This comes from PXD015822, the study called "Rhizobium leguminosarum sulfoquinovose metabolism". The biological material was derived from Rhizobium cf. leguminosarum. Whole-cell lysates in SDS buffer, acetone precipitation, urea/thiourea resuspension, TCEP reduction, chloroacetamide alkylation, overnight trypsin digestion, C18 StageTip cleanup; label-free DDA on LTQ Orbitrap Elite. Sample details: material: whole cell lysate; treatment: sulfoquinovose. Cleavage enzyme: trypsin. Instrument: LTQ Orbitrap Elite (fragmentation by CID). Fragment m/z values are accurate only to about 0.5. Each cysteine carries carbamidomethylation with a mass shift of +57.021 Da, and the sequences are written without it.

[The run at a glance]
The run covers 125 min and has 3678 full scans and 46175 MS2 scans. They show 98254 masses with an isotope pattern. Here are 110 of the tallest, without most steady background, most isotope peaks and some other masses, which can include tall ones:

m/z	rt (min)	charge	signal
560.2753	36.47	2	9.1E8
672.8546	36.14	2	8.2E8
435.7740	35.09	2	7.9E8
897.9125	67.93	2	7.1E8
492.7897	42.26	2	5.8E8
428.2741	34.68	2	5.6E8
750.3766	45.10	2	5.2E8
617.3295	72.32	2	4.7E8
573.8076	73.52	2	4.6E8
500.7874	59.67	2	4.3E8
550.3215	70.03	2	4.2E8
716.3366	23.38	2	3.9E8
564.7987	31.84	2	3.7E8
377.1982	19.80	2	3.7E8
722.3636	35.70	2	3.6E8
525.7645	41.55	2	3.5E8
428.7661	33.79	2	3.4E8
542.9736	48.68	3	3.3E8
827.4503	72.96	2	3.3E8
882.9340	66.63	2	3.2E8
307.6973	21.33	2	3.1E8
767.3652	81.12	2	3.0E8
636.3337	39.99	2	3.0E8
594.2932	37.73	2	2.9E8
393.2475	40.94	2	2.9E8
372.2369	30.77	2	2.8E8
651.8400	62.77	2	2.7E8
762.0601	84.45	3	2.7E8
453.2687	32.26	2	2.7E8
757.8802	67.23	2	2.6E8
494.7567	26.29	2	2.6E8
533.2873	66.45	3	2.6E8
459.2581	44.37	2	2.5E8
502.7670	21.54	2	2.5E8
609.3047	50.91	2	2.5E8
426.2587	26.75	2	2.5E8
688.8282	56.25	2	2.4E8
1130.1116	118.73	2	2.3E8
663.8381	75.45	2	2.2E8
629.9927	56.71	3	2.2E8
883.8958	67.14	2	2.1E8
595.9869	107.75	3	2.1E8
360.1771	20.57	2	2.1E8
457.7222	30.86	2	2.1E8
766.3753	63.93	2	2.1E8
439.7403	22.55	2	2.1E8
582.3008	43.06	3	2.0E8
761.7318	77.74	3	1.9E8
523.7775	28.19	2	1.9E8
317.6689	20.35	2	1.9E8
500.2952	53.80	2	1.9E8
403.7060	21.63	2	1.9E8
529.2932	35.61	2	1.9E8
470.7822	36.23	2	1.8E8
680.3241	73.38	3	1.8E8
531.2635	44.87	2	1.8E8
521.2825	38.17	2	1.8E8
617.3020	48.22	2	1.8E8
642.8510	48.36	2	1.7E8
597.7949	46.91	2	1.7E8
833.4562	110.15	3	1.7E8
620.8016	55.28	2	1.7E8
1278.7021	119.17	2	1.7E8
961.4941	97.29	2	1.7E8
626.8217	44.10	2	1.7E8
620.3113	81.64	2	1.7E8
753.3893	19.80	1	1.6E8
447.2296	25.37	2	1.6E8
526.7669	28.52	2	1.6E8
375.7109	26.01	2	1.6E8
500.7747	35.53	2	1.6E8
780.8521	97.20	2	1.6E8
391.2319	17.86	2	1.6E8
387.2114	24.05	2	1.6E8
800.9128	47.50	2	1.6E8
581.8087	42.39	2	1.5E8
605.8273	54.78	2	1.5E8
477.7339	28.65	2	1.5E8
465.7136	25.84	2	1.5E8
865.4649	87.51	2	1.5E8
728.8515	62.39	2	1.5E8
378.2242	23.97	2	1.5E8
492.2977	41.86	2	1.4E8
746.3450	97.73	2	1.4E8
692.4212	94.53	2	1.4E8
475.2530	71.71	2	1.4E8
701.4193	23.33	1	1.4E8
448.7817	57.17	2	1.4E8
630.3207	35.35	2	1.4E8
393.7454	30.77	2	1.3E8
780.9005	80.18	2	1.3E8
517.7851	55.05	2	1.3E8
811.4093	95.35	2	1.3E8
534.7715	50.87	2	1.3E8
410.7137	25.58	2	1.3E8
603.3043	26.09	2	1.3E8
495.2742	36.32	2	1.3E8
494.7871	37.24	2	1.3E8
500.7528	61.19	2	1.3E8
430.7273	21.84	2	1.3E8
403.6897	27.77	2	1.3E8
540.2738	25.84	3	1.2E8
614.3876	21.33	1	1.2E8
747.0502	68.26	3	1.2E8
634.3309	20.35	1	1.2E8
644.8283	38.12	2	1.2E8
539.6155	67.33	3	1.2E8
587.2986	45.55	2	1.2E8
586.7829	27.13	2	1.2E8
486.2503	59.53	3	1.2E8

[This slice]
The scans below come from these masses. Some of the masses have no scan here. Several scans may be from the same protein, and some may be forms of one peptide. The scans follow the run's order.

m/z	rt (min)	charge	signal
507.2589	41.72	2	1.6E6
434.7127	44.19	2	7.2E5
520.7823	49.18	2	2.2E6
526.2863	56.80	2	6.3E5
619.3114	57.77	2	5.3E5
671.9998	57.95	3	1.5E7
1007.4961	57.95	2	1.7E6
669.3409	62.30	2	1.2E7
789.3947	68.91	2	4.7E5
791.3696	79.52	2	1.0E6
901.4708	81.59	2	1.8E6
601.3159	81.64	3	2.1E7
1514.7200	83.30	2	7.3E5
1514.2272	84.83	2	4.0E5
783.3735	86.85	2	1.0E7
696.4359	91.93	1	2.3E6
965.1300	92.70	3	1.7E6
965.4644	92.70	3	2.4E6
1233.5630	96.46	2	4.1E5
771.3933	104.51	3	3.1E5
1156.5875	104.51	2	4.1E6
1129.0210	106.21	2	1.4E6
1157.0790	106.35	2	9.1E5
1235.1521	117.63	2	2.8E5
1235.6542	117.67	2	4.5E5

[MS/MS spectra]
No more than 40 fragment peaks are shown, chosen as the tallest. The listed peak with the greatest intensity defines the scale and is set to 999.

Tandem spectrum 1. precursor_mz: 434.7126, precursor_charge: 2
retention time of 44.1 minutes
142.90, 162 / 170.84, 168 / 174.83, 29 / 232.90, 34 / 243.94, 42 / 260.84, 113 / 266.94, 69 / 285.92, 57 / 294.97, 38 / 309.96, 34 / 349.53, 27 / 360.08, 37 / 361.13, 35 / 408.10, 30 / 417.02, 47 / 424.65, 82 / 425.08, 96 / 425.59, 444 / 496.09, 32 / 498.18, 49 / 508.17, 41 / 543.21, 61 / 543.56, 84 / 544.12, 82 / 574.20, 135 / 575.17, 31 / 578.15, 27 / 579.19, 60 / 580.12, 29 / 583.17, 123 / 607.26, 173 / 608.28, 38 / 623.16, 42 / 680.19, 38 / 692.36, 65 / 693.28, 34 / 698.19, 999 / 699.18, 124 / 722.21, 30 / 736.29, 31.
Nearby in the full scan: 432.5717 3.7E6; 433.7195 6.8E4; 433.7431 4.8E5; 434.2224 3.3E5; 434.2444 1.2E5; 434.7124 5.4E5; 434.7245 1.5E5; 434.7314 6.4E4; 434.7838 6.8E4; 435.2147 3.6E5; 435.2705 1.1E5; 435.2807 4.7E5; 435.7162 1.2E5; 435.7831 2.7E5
Peptide: GLDSWYK, probability 40%; GIDSWYK, probability 40%; other, probability 20%
Mass alone cannot separate the I and L versions.
Fragment annotation for the first candidate: [(142.90, "a2+"), (170.84, "b2+"), (285.92, "b3+"), (309.96, "y2+"), (349.53, "y5++"), (425.59, "parent-H2O++"), (496.09, "y3+"), (583.17, "y4+"), (680.19, "y5-H2O+"), (698.19, "y5+"), (699.18, "y5+ 13C"), (722.21, "b6+")]

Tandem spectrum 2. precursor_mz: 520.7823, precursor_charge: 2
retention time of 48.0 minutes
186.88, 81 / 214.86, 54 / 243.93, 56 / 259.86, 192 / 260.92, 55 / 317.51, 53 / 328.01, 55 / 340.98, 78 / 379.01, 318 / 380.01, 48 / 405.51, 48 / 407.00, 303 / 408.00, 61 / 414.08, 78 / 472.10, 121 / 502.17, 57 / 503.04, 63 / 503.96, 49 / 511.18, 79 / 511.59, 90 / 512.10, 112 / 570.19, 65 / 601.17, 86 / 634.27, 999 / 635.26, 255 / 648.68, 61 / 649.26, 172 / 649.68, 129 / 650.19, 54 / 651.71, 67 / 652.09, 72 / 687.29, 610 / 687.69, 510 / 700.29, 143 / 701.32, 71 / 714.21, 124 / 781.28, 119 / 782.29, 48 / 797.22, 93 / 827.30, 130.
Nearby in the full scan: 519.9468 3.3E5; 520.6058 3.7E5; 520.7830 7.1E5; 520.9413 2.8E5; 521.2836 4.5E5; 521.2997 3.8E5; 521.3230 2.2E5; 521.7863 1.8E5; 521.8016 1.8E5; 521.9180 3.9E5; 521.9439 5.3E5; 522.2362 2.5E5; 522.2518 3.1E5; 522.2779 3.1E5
Peptide: MGAFPPPVPK, probability 98%
Fragment annotation: [(243.93, "y2+"), (259.86, "b3+"), (317.51, "y6++"), (379.01, "a4+"), (407.00, "b4+"), (408.00, "b4+ 13C"), (511.59, "parent-H2O++"), (601.17, "b6+"), (634.27, "y6+"), (635.26, "y6+ 13C"), (781.28, "y7+"), (782.29, "y7+ 13C"), (797.22, "b8+")]

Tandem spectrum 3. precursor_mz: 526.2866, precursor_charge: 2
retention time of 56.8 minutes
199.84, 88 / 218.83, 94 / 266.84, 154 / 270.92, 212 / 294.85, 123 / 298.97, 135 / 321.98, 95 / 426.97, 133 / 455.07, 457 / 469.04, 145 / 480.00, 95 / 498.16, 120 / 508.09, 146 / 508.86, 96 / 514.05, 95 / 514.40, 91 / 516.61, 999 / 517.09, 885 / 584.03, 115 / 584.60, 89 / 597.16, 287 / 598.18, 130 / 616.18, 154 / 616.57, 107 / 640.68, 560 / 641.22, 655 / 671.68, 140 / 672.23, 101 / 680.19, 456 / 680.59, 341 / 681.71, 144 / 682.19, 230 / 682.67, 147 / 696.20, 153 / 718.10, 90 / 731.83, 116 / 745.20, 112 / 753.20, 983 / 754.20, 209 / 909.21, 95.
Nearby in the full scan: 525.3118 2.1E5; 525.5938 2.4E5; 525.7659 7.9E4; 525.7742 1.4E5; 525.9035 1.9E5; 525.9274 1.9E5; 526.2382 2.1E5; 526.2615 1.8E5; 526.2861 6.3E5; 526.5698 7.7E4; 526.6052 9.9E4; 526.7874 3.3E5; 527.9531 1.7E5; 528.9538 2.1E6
Peptide: AAGVGVQFFR, probability 99%
Fragment annotation: [(199.84, "b3+"), (270.92, "a4+"), (298.97, "b4+"), (321.98, "y2+"), (455.07, "b6+"), (469.04, "y3+"), (517.09, "parent-H2O++"), (597.16, "y4+"), (598.18, "y4+ 13C"), (696.20, "y5+"), (753.20, "y6+"), (754.20, "y6+ 13C"), (909.21, "y8+")]

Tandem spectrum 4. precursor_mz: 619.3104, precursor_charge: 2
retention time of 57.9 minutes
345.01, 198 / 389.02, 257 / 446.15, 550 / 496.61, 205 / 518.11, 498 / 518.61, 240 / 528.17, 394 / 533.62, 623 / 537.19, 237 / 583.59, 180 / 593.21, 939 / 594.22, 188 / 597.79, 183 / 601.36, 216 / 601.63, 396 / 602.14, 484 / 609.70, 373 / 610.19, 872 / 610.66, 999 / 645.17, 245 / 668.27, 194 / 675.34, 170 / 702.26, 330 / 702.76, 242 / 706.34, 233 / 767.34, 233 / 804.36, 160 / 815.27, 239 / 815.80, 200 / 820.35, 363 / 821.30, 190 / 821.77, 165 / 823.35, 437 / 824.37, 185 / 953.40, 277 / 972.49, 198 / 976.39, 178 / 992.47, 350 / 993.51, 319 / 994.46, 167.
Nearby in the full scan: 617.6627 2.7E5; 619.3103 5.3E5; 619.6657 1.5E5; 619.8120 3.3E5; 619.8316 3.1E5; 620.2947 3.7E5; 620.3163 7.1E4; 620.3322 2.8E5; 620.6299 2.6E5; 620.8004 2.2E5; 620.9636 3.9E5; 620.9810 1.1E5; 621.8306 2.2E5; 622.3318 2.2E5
Peptide: SDSQNLFTLGR, probability 99%
Fragment annotation: [(345.01, "y3+"), (446.15, "y4+"), (518.11, "y9++"), (593.21, "y5+"), (594.22, "y5+ 13C"), (610.19, "parent-H2O++"), (645.17, "b6+"), (706.34, "y6+"), (820.35, "y7+"), (821.30, "y7+ 13C")]

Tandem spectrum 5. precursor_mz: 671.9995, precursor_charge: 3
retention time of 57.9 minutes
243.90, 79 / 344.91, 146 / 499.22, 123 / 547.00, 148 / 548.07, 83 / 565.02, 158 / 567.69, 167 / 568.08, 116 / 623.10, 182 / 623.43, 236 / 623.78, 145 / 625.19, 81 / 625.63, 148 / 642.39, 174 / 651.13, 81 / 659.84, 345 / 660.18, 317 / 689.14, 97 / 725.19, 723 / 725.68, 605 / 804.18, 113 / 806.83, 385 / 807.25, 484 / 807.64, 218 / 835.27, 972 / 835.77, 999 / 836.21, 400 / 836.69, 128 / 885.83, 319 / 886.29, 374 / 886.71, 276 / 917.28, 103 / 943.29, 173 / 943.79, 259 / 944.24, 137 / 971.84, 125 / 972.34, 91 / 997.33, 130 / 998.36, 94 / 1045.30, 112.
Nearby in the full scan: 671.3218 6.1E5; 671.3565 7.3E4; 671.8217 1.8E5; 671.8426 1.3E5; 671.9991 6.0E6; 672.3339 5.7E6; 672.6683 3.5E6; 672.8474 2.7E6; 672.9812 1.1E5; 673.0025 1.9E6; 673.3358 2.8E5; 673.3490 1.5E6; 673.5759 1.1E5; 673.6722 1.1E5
Peptide: AGDTGYISDHPDIGVALNAK, probability 90%
Fragment annotation: [(243.90, "b3+"), (499.22, "y10++ or y5-NH3+"), (567.69, "y11++"), (625.63, "y12++"), (725.19, "y14++"), (807.25, "y15++"), (835.77, "y16++"), (886.29, "y17++"), (943.79, "y18++"), (971.84, "y19++")]

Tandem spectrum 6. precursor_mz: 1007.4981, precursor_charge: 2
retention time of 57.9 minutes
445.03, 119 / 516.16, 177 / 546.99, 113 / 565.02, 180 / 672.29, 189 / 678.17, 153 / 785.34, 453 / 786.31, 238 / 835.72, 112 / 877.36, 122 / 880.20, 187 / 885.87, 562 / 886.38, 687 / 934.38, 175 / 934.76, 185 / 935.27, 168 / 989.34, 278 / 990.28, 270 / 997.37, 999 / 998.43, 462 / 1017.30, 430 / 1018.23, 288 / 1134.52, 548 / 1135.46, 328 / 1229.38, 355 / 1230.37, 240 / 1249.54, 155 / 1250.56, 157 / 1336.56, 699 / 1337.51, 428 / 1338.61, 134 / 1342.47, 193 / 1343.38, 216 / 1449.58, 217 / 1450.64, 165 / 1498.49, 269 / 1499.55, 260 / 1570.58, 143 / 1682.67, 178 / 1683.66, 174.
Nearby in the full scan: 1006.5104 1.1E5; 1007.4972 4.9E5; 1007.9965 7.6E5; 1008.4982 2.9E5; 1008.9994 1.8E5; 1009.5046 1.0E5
Peptide: AGDTGYISDHPDIGVALNAK, probability 99%
Fragment annotation: [(445.03, "y4+"), (516.16, "y5+"), (546.99, "b6-H2O+"), (565.02, "b6+"), (672.29, "y7+"), (678.17, "b7+"), (785.34, "y8+"), (786.31, "y8+ 13C"), (880.20, "b9+"), (886.38, "y17++"), (934.38, "b19++ or y18-H2O++"), (989.34, "a10+"), (997.37, "y10+"), (1017.30, "b10+"), (1018.23, "b10+ 13C"), (1134.52, "y11+"), (1135.46, "y11+ 13C"), (1229.38, "b12+"), (1230.37, "b12+ 13C"), (1249.54, "y12+"), (1336.56, "y13+"), (1337.51, "y13+ 13C"), (1342.47, "b13+"), (1449.58, "y14+"), (1450.64, "y14+ 13C"), (1498.49, "b15+"), (1499.55, "b15+ 13C"), (1682.67, "b17+"), (1683.66, "b17+ 13C")]

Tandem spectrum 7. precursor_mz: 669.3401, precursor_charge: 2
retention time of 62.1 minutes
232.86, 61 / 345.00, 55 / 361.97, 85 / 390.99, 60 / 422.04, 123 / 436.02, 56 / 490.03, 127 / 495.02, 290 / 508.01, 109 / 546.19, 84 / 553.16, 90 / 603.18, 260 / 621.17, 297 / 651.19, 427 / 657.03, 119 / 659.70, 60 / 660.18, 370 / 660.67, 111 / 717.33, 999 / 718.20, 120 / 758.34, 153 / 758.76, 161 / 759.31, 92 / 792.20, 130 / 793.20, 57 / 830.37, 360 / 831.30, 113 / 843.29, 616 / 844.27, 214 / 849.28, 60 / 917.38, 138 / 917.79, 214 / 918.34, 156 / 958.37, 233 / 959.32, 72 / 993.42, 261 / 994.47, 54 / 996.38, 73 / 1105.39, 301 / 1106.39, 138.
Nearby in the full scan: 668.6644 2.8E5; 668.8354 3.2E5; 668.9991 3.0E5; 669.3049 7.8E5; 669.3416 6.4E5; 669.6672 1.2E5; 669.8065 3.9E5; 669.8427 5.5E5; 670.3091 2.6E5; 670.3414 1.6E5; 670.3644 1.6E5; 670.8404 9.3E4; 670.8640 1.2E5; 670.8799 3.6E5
Peptide: ADGTYIPLAMGTK, probability 99%
Fragment annotation: [(345.00, "b4+"), (436.02, "y4+"), (490.03, "b5-H2O+"), (508.01, "b5+"), (603.18, "b6-H2O+ or y6-NH3+"), (621.17, "b6+"), (660.18, "parent-H2O++"), (717.33, "y7+"), (830.37, "y8+"), (993.42, "y9+"), (994.47, "y9+ 13C")]

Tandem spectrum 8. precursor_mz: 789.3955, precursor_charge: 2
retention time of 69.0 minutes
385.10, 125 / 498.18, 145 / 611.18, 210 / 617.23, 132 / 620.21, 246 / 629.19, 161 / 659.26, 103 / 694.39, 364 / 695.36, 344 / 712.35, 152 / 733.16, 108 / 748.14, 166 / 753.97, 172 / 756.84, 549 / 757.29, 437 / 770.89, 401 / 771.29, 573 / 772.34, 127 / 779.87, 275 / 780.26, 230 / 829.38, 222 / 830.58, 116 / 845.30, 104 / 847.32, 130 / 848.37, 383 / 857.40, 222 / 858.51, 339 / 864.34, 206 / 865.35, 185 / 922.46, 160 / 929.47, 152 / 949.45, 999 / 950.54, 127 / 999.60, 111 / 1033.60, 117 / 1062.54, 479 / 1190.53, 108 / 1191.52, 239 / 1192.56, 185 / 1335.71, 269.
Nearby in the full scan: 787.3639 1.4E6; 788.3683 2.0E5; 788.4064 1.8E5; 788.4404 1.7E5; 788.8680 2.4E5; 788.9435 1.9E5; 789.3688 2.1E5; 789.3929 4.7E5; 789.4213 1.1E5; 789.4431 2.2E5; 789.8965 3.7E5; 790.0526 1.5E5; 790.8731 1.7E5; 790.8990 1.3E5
Peptide: LEDGTITDLNVMTR, probability 99%
Fragment annotation: [(498.18, "b5-H2O+"), (611.18, "b6-H2O+"), (620.21, "y5+"), (629.19, "b6+"), (659.26, "y12-H2O++"), (712.35, "b7-H2O+"), (780.26, "parent-H2O++"), (845.30, "b8+"), (848.37, "y7+"), (949.45, "y8+"), (950.54, "y8+ 13C"), (1062.54, "y9+"), (1335.71, "y12+")]

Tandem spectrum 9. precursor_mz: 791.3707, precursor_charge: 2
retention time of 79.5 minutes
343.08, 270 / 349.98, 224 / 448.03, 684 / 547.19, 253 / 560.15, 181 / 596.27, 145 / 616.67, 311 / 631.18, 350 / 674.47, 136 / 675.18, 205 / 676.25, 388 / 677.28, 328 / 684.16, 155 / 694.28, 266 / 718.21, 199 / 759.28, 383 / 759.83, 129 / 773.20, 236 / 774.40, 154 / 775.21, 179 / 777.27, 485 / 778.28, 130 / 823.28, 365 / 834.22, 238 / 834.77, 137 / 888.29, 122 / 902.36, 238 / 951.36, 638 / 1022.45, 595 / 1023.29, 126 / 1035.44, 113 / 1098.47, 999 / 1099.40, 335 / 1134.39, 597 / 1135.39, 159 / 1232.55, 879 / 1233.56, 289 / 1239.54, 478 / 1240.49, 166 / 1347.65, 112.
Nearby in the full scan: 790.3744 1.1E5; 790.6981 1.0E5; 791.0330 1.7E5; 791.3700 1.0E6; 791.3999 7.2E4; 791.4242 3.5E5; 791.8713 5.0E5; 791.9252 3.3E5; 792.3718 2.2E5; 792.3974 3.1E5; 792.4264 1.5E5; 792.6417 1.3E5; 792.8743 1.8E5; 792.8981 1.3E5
Peptide: M[Oxidation]SDPLAQEFVSWR, probability 99%
Fragment annotation: [(343.08, "y2-H2O+"), (349.98, "b3+"), (448.03, "y3+"), (547.19, "y4+"), (560.15, "b5+"), (616.67, "y10++"), (631.18, "b6+"), (674.47, "y11++"), (676.25, "y5-H2O+"), (694.28, "y5+"), (718.21, "y12++"), (759.28, "b7+"), (823.28, "y6+"), (888.29, "b8+"), (951.36, "y7+"), (1022.45, "y8+"), (1023.29, "y8+ 13C"), (1035.44, "b9+"), (1134.39, "b10+"), (1135.39, "b10+ 13C"), (1232.55, "y10+"), (1233.56, "y10+ 13C"), (1347.65, "y11+")]

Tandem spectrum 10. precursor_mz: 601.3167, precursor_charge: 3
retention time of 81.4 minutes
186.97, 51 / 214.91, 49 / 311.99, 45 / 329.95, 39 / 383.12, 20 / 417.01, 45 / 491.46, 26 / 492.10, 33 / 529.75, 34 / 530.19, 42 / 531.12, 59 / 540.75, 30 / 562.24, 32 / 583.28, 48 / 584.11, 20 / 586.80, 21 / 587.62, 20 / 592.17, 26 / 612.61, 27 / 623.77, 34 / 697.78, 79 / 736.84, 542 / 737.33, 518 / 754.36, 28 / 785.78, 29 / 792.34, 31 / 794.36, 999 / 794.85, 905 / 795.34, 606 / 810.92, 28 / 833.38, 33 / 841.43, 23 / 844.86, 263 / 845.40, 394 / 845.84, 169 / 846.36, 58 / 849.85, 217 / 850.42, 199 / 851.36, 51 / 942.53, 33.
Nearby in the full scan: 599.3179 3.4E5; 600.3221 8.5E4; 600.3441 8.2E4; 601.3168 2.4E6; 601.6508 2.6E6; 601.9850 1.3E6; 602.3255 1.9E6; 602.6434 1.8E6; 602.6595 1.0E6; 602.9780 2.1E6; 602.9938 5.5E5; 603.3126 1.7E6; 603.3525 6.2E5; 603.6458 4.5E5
Peptide: LTDPEWVKPFEELAK, probability 99%
Fragment annotation: [(186.97, "a2+"), (214.91, "b2+"), (311.99, "b3-H2O+"), (329.95, "b3+"), (417.01, "y7++"), (623.77, "y10++"), (736.84, "y12++"), (794.36, "y13++"), (833.38, "y7+"), (841.43, "b7+"), (845.40, "y14++")]

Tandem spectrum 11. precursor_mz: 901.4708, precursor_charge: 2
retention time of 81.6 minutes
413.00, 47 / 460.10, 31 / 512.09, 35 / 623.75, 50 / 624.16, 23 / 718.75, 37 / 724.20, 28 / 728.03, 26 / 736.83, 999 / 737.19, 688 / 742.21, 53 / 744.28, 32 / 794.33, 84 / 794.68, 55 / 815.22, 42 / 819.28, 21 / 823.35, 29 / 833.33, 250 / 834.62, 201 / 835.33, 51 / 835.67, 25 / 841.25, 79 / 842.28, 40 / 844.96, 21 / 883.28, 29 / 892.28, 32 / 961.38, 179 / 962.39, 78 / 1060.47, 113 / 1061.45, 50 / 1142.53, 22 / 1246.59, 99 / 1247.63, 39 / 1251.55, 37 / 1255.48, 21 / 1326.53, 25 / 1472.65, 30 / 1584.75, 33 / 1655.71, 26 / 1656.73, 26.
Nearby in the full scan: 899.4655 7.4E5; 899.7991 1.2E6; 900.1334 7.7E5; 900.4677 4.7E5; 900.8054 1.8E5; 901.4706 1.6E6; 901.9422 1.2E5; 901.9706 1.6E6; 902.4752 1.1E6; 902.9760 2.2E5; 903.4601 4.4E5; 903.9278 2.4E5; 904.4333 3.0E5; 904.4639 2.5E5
Same neutral mass as scan 10, at another charge and at about the same time. Shared peaks include that scan's b7+, y7+, y10++, y12++, y13++ and y14++.
Peptide: LTDPEWVKPFEELAK, probability 99%
Fragment annotation: [(460.10, "y4+"), (623.75, "y10++"), (724.20, "b6-H2O+"), (736.83, "y12++"), (742.21, "b6+"), (794.33, "y13++"), (823.35, "b7-H2O+"), (833.33, "y7+"), (841.25, "b7+"), (842.28, "b7+ 13C"), (844.96, "y14++"), (892.28, "parent-H2O++"), (961.38, "y8+"), (962.39, "y8+ 13C"), (1060.47, "y9+"), (1061.45, "y9+ 13C"), (1246.59, "y10+"), (1247.63, "y10+ 13C"), (1472.65, "y12+"), (1584.75, "b13+"), (1655.71, "b14+"), (1656.73, "b14+ 13C")]

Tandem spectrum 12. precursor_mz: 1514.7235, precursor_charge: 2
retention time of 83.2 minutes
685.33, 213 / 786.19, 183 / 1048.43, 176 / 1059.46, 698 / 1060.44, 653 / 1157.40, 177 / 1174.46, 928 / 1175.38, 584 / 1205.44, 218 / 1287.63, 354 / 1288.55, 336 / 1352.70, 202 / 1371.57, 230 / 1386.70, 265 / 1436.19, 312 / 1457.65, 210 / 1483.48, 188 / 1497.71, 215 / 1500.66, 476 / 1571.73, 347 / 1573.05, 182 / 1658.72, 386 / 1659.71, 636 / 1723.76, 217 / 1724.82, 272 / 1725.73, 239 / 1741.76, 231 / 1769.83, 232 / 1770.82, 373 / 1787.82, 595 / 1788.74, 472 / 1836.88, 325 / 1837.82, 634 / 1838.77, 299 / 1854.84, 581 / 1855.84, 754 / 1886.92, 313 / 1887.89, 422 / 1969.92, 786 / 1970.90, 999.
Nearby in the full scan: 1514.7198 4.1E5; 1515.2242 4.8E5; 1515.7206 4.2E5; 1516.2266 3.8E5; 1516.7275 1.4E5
Peptide: GTPNLENETWVESANVIN[Deamidated]GTDTPAVAAEK, probability 90%
Fragment annotation: [(685.33, "y7+"), (786.19, "y8+ or y16++"), (1059.46, "y11+"), (1157.40, "y12-NH3+"), (1174.46, "y12+"), (1175.38, "y12+ 13C"), (1287.63, "y13+"), (1288.55, "y13+ 13C"), (1352.70, "b12-H2O+"), (1386.70, "y14+"), (1457.65, "b13+"), (1500.66, "y15+"), (1571.73, "y16+"), (1658.72, "y17+"), (1723.76, "b16-H2O+"), (1724.82, "b16-NH3+"), (1725.73, "b16-NH3+ 13C"), (1741.76, "b16+"), (1769.83, "y18-H2O+"), (1770.82, "y18-NH3+"), (1787.82, "y18+"), (1788.74, "y18+ 13C"), (1836.88, "b17-H2O+"), (1837.82, "b17-NH3+"), (1838.77, "b17-NH3+ 13C"), (1854.84, "b17+"), (1855.84, "b17+ 13C"), (1886.92, "y19+"), (1887.89, "y19+ 13C"), (1969.92, "b18+"), (1970.90, "b18+ 13C")]

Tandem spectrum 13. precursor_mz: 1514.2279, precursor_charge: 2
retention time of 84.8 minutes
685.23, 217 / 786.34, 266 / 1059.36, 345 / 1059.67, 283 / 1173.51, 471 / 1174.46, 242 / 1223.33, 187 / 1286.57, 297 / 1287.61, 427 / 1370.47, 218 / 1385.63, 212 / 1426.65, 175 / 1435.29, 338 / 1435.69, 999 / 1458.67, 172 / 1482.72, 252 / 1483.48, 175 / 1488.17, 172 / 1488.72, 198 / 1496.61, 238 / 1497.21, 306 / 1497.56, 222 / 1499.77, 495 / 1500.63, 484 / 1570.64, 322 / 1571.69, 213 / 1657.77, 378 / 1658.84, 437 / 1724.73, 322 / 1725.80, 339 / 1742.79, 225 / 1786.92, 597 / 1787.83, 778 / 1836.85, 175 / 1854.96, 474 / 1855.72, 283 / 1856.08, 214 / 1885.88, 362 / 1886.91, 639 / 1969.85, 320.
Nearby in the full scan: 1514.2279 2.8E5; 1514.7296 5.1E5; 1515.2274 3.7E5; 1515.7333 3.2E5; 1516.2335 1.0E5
Compared with scan 12, this peptide measures about 0.99 Da lighter. The peaks in common include that scan's b17+, y7+ and y11+.
Peptide: GTPNLENETWVESANVINGTDTPAVAAEK, probability 90%
Fragment annotation: [(685.23, "y7+"), (786.34, "y8+"), (1059.36, "y11+"), (1173.51, "y12+"), (1174.46, "y12+ 13C"), (1223.33, "b11-H2O+"), (1286.57, "y13+"), (1370.47, "b12+"), (1385.63, "y14+"), (1435.69, "y27++"), (1482.72, "y15-NH3+"), (1499.77, "y15+"), (1500.63, "y15+ 13C"), (1570.64, "y16+"), (1571.69, "y16+ 13C"), (1657.77, "y17+"), (1658.84, "y17+ 13C"), (1724.73, "b16-NH3+"), (1725.80, "b16-NH3+ 13C"), (1786.92, "y18+"), (1787.83, "y18+ 13C"), (1836.85, "b17-H2O+"), (1854.96, "b17+"), (1885.88, "y19+")]

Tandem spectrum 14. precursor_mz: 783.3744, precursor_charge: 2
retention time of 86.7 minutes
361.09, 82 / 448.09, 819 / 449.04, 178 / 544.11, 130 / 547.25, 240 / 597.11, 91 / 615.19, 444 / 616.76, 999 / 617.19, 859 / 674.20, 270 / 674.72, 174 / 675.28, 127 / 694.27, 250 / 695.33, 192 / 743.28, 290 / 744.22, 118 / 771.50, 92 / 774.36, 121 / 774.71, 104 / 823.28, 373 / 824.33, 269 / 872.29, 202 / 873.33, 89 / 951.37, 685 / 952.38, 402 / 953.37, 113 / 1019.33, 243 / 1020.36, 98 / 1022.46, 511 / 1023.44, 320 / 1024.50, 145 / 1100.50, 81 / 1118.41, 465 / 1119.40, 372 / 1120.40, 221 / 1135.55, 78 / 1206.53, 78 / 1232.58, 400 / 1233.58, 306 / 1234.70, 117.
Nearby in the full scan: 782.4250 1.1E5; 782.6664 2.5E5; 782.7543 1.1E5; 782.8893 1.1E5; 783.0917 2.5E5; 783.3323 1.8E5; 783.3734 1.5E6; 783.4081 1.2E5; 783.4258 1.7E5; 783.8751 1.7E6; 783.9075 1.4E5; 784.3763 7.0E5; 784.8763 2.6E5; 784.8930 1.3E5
Relative to scan 9, the neutral mass is about 15.99 Da lighter. The peaks in common include scan 9's y4+, y5+, y6+, y7+, y8+, y10+, y10++ and y11++. Shifted by that mass: that scan's b5+ to 544.11, b6+ to 615.19, b7+ to 743.28, b8+ to 872.29, b9+ to 1019.33.
Peptide: MSDPLAQEFVSWR, probability 99%
Fragment annotation: [(361.09, "y2+"), (448.09, "y3+"), (449.04, "y3+ 13C"), (544.11, "b5+"), (547.25, "y4+"), (597.11, "b6-H2O+"), (615.19, "b6+"), (616.76, "y10++"), (674.20, "y11++"), (694.27, "y5+"), (743.28, "b7+"), (744.22, "b7+ 13C"), (774.36, "parent-H2O++"), (823.28, "y6+"), (872.29, "b8+"), (873.33, "b8+ 13C"), (951.37, "y7+"), (952.38, "y7+ 13C"), (1019.33, "b9+"), (1020.36, "b9+ 13C"), (1022.46, "y8+"), (1023.44, "y8+ 13C"), (1100.50, "b10-H2O+"), (1118.41, "b10+"), (1119.40, "b10+ 13C"), (1135.55, "y9+"), (1232.58, "y10+"), (1233.58, "y10+ 13C")]

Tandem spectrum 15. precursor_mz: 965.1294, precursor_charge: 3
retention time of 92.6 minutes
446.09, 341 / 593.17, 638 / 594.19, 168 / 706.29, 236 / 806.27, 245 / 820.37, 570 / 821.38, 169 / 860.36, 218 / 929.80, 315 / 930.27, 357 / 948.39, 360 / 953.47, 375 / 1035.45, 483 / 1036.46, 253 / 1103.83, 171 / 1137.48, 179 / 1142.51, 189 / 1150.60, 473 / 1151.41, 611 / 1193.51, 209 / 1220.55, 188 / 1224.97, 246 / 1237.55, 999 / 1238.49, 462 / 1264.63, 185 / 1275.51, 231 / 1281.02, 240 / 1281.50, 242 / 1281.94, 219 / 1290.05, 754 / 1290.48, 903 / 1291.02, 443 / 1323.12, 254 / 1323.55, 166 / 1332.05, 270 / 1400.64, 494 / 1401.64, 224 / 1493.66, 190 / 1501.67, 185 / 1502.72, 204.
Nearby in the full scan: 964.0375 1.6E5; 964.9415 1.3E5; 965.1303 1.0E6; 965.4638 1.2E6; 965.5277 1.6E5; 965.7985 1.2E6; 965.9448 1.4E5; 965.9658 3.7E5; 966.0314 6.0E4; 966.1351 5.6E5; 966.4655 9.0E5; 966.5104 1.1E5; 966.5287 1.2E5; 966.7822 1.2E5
Against scan 4, this peptide measures about 1655.76 Da heavier. The peaks in common include that scan's y4+, y5+, y6+ and y7+.
Peptide: WKPYLGDGFEAQTYSDSQNLFTLGR, probability 99%
Fragment annotation: [(446.09, "y4+"), (593.17, "y5+"), (594.19, "y5+ 13C"), (706.29, "y6+"), (806.27, "y14-H2O++"), (820.37, "y7+"), (821.38, "y7+ 13C"), (860.36, "b7+"), (930.27, "b16++"), (948.39, "y8+"), (1035.45, "y9+"), (1103.83, "y20++"), (1142.51, "b20-NH3++ or b20-H2O++"), (1150.60, "y10+"), (1151.41, "b20++"), (1193.51, "b10+"), (1220.55, "y11-NH3+"), (1224.97, "b21++"), (1237.55, "y11+"), (1238.49, "y11+ 13C"), (1264.63, "b11+"), (1275.51, "b22++"), (1281.02, "y23-H2O++"), (1290.48, "y23++"), (1332.05, "b23++"), (1400.64, "y12+"), (1401.64, "y12+ 13C"), (1493.66, "b13+"), (1501.67, "y13+"), (1502.72, "y13+ 13C")]

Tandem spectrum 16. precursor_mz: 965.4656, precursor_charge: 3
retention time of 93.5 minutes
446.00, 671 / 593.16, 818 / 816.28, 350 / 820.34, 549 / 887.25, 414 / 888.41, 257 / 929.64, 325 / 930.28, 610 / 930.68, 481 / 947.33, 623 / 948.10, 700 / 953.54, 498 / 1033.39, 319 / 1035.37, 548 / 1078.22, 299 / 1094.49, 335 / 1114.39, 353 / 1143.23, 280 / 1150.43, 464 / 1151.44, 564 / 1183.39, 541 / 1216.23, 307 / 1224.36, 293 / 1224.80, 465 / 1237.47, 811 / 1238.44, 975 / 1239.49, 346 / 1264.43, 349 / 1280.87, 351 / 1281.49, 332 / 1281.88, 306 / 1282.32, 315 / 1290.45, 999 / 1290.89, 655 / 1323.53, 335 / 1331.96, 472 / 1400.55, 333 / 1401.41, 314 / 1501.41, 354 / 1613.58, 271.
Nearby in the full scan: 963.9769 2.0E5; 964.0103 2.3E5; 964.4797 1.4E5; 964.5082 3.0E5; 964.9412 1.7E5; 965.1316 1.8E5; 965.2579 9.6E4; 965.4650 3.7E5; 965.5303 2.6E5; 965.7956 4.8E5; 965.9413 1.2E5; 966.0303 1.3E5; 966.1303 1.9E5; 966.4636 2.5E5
Peptide: WKPYLGDGFEAQTYSDSQNLFTLGR as its M+1 isotope, probability 99%
Fragment annotation: [(446.00, "y4+"), (593.16, "y5+"), (820.34, "y7+"), (930.28, "b16++"), (1035.37, "y9+"), (1094.49, "b19++"), (1150.43, "y10+"), (1224.80, "b21++"), (1237.47, "y11+"), (1264.43, "b11+"), (1290.45, "y23++"), (1331.96, "b23++"), (1400.55, "y12+"), (1401.41, "y12+ 13C"), (1501.41, "y13+")]

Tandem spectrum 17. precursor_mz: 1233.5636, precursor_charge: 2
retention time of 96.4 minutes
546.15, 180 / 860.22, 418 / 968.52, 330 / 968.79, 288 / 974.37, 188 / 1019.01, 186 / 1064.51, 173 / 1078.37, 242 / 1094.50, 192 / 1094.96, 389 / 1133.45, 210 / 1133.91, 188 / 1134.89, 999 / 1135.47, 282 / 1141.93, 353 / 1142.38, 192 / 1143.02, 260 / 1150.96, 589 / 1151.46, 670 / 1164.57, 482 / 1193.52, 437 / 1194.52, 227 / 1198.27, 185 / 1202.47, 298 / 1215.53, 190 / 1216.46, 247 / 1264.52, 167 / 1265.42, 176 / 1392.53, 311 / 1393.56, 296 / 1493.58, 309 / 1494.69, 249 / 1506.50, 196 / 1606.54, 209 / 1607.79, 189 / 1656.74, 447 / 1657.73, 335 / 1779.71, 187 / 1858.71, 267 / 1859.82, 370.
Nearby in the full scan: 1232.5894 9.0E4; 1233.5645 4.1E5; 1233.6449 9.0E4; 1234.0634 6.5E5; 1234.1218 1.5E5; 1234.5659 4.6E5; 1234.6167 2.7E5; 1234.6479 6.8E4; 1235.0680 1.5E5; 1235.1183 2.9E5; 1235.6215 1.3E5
Against scan 15, the neutral mass is about 427.25 Da lighter. Shared peaks include scan 15's b7+, b10+, b11+, b13+ and b20++.
Peptide: WKPYLGDGFEAQTYSDSQNLF, probability 99%
Fragment annotation: [(860.22, "b7+"), (1064.51, "b9+"), (1094.50, "b19++"), (1151.46, "b20++"), (1193.52, "b10+"), (1194.52, "b10+ 13C"), (1202.47, "y10+"), (1264.52, "b11+"), (1392.53, "b12+"), (1393.56, "b12+ 13C"), (1493.58, "b13+"), (1494.69, "b13+ 13C"), (1606.54, "y14+"), (1656.74, "b14+"), (1657.73, "b14+ 13C"), (1858.71, "b16+"), (1859.82, "b16+ 13C")]

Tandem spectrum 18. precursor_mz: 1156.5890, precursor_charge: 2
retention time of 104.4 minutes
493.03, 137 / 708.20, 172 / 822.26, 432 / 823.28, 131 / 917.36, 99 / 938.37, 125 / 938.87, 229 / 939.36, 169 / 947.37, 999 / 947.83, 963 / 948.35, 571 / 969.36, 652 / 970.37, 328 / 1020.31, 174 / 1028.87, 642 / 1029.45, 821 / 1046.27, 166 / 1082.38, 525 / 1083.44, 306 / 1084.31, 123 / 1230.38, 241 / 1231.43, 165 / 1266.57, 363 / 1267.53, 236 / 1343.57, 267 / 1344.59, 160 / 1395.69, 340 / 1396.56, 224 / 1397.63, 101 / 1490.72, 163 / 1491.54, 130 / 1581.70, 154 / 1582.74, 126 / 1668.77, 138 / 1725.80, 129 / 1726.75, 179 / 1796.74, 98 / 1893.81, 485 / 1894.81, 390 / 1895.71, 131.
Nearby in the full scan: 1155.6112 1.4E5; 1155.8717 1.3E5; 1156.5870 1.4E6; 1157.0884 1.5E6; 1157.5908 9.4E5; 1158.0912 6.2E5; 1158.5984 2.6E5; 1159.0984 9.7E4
Peptide: AAIYPAGSWEIALFNSQAQFK, probability 99%
Fragment annotation: [(493.03, "y4+"), (708.20, "y6+"), (822.26, "y7+"), (823.28, "y7+ 13C"), (917.36, "b9+"), (938.37, "y17-H2O++"), (947.37, "y17++"), (969.36, "y8+"), (970.37, "y8+ 13C"), (1029.45, "y18++"), (1046.27, "b10+"), (1082.38, "y9+"), (1083.44, "y9+ 13C"), (1230.38, "b12+"), (1231.43, "b12+ 13C"), (1266.57, "y11+"), (1267.53, "y11+ 13C"), (1343.57, "b13+"), (1344.59, "b13+ 13C"), (1395.69, "y12+"), (1396.56, "y12+ 13C"), (1490.72, "b14+"), (1491.54, "b14+ 13C"), (1581.70, "y13+"), (1582.74, "y13+ 13C"), (1668.77, "y14+"), (1725.80, "y15+"), (1796.74, "y16+"), (1893.81, "y17+"), (1894.81, "y17+ 13C")]

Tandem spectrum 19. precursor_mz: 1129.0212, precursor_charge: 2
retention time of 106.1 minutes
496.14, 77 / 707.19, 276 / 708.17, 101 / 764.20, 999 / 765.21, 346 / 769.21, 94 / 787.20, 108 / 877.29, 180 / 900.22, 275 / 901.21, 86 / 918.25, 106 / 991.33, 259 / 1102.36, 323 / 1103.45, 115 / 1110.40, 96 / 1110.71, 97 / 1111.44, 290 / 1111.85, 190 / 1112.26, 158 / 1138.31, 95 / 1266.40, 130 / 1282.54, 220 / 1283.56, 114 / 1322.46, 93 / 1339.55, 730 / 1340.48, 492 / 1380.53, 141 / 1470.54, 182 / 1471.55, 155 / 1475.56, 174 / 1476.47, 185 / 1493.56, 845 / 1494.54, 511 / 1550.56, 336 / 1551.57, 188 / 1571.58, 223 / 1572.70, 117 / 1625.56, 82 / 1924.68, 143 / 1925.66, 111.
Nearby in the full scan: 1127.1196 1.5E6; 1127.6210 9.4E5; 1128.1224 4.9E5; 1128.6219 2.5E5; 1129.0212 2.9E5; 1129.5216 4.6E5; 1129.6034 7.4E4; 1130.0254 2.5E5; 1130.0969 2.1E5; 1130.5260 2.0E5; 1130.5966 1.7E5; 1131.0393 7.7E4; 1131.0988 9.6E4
Peptide: DLWEAATMGYQNIGPNYWK, probability 99%
Fragment annotation: [(496.14, "y3+"), (707.19, "y5+"), (708.17, "y5+ 13C"), (764.20, "y6+"), (765.21, "y6+ 13C"), (769.21, "b7-H2O+"), (787.20, "b7+"), (877.29, "y7+"), (900.22, "b8-H2O+"), (901.21, "b8-H2O+ 13C"), (918.25, "b8+"), (991.33, "y8+"), (1102.36, "y9-NH3+"), (1103.45, "y9-NH3+ 13C"), (1110.40, "a10+"), (1138.31, "b10+"), (1266.40, "b11+"), (1282.54, "y10+"), (1283.56, "y10+ 13C"), (1322.46, "y11-NH3+"), (1339.55, "y11+"), (1340.48, "y11+ 13C"), (1380.53, "b12+"), (1470.54, "y12+"), (1471.55, "y12+ 13C"), (1475.56, "b13-H2O+"), (1476.47, "b13-NH3+"), (1493.56, "b13+"), (1494.54, "b13+ 13C"), (1550.56, "b14+"), (1551.57, "b14+ 13C"), (1571.58, "y13+"), (1572.70, "y13+ 13C"), (1625.56, "y14-NH3+"), (1924.68, "b17+"), (1925.66, "b17+ 13C")]

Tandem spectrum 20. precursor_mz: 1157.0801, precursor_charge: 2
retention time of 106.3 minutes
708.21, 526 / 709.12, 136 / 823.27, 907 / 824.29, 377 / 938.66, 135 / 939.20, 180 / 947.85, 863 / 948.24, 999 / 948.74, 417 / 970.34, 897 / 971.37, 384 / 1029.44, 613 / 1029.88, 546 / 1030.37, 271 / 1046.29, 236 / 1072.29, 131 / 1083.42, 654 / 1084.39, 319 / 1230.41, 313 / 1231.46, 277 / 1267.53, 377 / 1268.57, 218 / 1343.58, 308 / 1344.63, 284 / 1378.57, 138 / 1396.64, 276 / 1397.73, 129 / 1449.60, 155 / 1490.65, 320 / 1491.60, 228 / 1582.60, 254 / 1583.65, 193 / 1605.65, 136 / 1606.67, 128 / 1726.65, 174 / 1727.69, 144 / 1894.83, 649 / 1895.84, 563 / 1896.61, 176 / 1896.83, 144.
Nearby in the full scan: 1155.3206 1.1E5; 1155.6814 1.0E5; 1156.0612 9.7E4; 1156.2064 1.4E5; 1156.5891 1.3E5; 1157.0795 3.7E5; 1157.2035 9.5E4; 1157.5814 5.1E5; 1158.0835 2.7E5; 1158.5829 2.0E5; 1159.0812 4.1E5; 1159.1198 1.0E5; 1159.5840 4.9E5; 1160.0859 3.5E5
Against scan 18, this peptide measures about 0.98 Da heavier. The peaks in common include that scan's b10+, b12+, b13+, b14+, y6+ and y18++.
Peptide: AAIYPAGSWEIALFN[Deamidated]SQAQFK, probability 90%
Fragment annotation: [(708.21, "y6+"), (709.12, "y6+ 13C"), (823.27, "y7+"), (824.29, "y7+ 13C"), (948.24, "y17++"), (970.34, "y8+"), (971.37, "y8+ 13C"), (1029.44, "y18++"), (1046.29, "b10+"), (1083.42, "y9+"), (1084.39, "y9+ 13C"), (1230.41, "b12+"), (1231.46, "b12+ 13C"), (1267.53, "y11+"), (1268.57, "y11+ 13C"), (1343.58, "b13+"), (1344.63, "b13+ 13C"), (1378.57, "y12-H2O+"), (1396.64, "y12+"), (1397.73, "y12+ 13C"), (1490.65, "b14+"), (1491.60, "b14+ 13C"), (1582.60, "y13+"), (1583.65, "y13+ 13C"), (1605.65, "b15+"), (1606.67, "b15+ 13C"), (1726.65, "y15+"), (1727.69, "y15+ 13C"), (1894.83, "y17+"), (1895.84, "y17+ 13C")]

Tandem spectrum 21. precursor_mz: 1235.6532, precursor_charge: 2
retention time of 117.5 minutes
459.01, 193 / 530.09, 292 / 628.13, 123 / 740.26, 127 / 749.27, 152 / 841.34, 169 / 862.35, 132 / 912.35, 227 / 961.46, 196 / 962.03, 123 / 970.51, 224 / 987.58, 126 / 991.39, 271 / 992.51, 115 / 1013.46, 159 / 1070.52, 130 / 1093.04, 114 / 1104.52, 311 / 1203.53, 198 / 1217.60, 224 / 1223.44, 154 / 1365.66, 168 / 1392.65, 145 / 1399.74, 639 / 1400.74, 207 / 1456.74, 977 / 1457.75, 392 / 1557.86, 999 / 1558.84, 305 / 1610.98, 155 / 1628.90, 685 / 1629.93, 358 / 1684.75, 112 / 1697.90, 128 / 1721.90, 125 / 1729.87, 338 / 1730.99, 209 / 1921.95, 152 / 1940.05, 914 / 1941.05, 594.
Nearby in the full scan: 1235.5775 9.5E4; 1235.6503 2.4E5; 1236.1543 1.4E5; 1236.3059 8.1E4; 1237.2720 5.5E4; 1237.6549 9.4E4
Peptide: APFVDPLTATGPVVLEIFSNPER as its M+1 isotope, probability 99%
Fragment annotation: [(530.09, "b5+"), (740.26, "b7+"), (749.27, "y6+"), (841.34, "b8+"), (862.35, "y7+"), (912.35, "b9+"), (961.46, "y18-H2O++"), (970.51, "y18++"), (991.39, "y8+"), (992.51, "y8+ 13C"), (1013.46, "b10+"), (1070.52, "b11+"), (1104.52, "y9+"), (1203.53, "y10+"), (1365.66, "b14+"), (1399.74, "y12+"), (1400.74, "y12+ 13C"), (1456.74, "y13+"), (1457.75, "y13+ 13C"), (1557.86, "y14+"), (1558.84, "y14+ 13C"), (1628.90, "y15+"), (1629.93, "y15+ 13C"), (1729.87, "y16+"), (1730.99, "y16+ 13C"), (1921.95, "y18-H2O+"), (1940.05, "y18+"), (1941.05, "y18+ 13C")]

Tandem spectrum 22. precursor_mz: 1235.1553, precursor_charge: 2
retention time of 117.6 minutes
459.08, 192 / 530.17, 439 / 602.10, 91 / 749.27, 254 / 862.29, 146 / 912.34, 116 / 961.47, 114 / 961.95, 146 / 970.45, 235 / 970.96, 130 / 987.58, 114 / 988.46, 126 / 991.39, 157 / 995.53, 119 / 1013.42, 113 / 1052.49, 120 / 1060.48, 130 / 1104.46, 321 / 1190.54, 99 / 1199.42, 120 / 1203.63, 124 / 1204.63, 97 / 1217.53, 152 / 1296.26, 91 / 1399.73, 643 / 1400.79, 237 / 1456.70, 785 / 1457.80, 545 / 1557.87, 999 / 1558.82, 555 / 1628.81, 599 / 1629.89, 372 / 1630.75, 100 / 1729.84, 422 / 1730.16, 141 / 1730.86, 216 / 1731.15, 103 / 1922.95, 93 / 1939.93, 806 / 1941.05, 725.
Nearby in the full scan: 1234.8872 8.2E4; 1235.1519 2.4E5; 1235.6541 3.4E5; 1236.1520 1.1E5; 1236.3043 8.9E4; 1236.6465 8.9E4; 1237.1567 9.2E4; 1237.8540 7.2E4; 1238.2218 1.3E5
Peptide: APFVDPLTATGPVVLEIFSNPER, probability 99%
Fragment annotation: [(530.17, "b5+"), (602.10, "y5+"), (749.27, "y6+"), (862.29, "y7+"), (912.34, "b9+"), (961.47, "y18-H2O++"), (970.45, "y18++"), (991.39, "y8+"), (995.53, "b10-H2O+"), (1013.42, "b10+"), (1052.49, "b11-H2O+"), (1104.46, "y9+"), (1190.54, "y22-H2O++"), (1199.42, "y22++"), (1203.63, "y10+"), (1204.63, "y10+ 13C"), (1399.73, "y12+"), (1400.79, "y12+ 13C"), (1456.70, "y13+"), (1457.80, "y13+ 13C"), (1557.87, "y14+"), (1558.82, "y14+ 13C"), (1628.81, "y15+"), (1629.89, "y15+ 13C"), (1729.84, "y16+"), (1922.95, "y18-NH3+"), (1939.93, "y18+"), (1941.05, "y18+ 13C")]

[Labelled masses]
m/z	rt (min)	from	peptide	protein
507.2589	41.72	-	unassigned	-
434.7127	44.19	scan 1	GLDSWYK (only a guess)	Probable sugar-binding periplasmic protein (A0A7Y2R5T3), if the peptide is right
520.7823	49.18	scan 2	MGAFPPPVPK	Probable sugar-binding periplasmic protein (A0A7Y2R5T3)
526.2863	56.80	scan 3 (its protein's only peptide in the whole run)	AAGVGVQFFR	Oligosaccharyl transferase-like protein (A0A4Q8Y512) (rests on one peptide)
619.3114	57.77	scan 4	SDSQNLFTLGR	Probable sugar-binding periplasmic protein (A0A7Y2R5T3)
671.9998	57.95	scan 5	AGDTGYISDHPDIGVALNAK	Probable sugar-binding periplasmic protein (A0A7Y2R5T3)
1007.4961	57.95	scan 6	AGDTGYISDHPDIGVALNAK	Probable sugar-binding periplasmic protein (A0A7Y2R5T3)
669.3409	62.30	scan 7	ADGTYIPLAMGTK	Probable sugar-binding periplasmic protein (A0A7Y2R5T3)
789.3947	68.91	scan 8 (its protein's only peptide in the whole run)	LEDGTITDLNVMTR	HutD family protein (A0A6P0B4T7) (rests on one peptide)
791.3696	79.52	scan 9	M[Oxidation]SDPLAQEFVSWR	Probable sugar-binding periplasmic protein (A0A7Y2R5T3)
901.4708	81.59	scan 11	LTDPEWVKPFEELAK	Probable sugar-binding periplasmic protein (A0A7Y2R5T3)
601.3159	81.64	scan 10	LTDPEWVKPFEELAK	Probable sugar-binding periplasmic protein (A0A7Y2R5T3)
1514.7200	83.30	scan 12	GTPNLENETWVESANVIN[Deamidated]GTDTPAVAAEK	Probable sugar-binding periplasmic protein (A0A7Y2R5T3)
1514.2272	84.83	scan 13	GTPNLENETWVESANVINGTDTPAVAAEK	Probable sugar-binding periplasmic protein (A0A7Y2R5T3)
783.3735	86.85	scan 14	MSDPLAQEFVSWR	Probable sugar-binding periplasmic protein (A0A7Y2R5T3)
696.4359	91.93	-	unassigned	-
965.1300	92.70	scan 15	WKPYLGDGFEAQTYSDSQNLFTLGR	Probable sugar-binding periplasmic protein (A0A7Y2R5T3)
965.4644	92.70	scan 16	WKPYLGDGFEAQTYSDSQNLFTLGR as its M+1 isotope	Probable sugar-binding periplasmic protein (A0A7Y2R5T3)
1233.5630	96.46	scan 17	WKPYLGDGFEAQTYSDSQNLF	Probable sugar-binding periplasmic protein (A0A7Y2R5T3)
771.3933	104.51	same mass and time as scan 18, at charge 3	AAIYPAGSWEIALFNSQAQFK	Probable sugar-binding periplasmic protein (A0A7Y2R5T3)
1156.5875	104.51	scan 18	AAIYPAGSWEIALFNSQAQFK	Probable sugar-binding periplasmic protein (A0A7Y2R5T3)
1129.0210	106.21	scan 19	DLWEAATMGYQNIGPNYWK	Probable sugar-binding periplasmic protein (A0A7Y2R5T3)
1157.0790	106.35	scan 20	AAIYPAGSWEIALFN[Deamidated]SQAQFK	Probable sugar-binding periplasmic protein (A0A7Y2R5T3)
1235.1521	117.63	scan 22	APFVDPLTATGPVVLEIFSNPER	NmrA family protein (A0A2K9YZE0)
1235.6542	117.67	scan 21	APFVDPLTATGPVVLEIFSNPER as its M+1 isotope	NmrA family protein (A0A2K9YZE0)

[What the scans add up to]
- Scans 2, 4, 5, 6, 7, 9, 10, 11, 12, 13, 14, 15, 16, 17, 18, 19 and 20: 11 peptides of Probable sugar-binding periplasmic protein (HLI17_16300, A0A7Y2R5T3, Rhizobium laguerreae). These scans cover residues 173-204, 219-309, 349-361 and 378-406 of its 419 residues. Scan 1 may belong here too.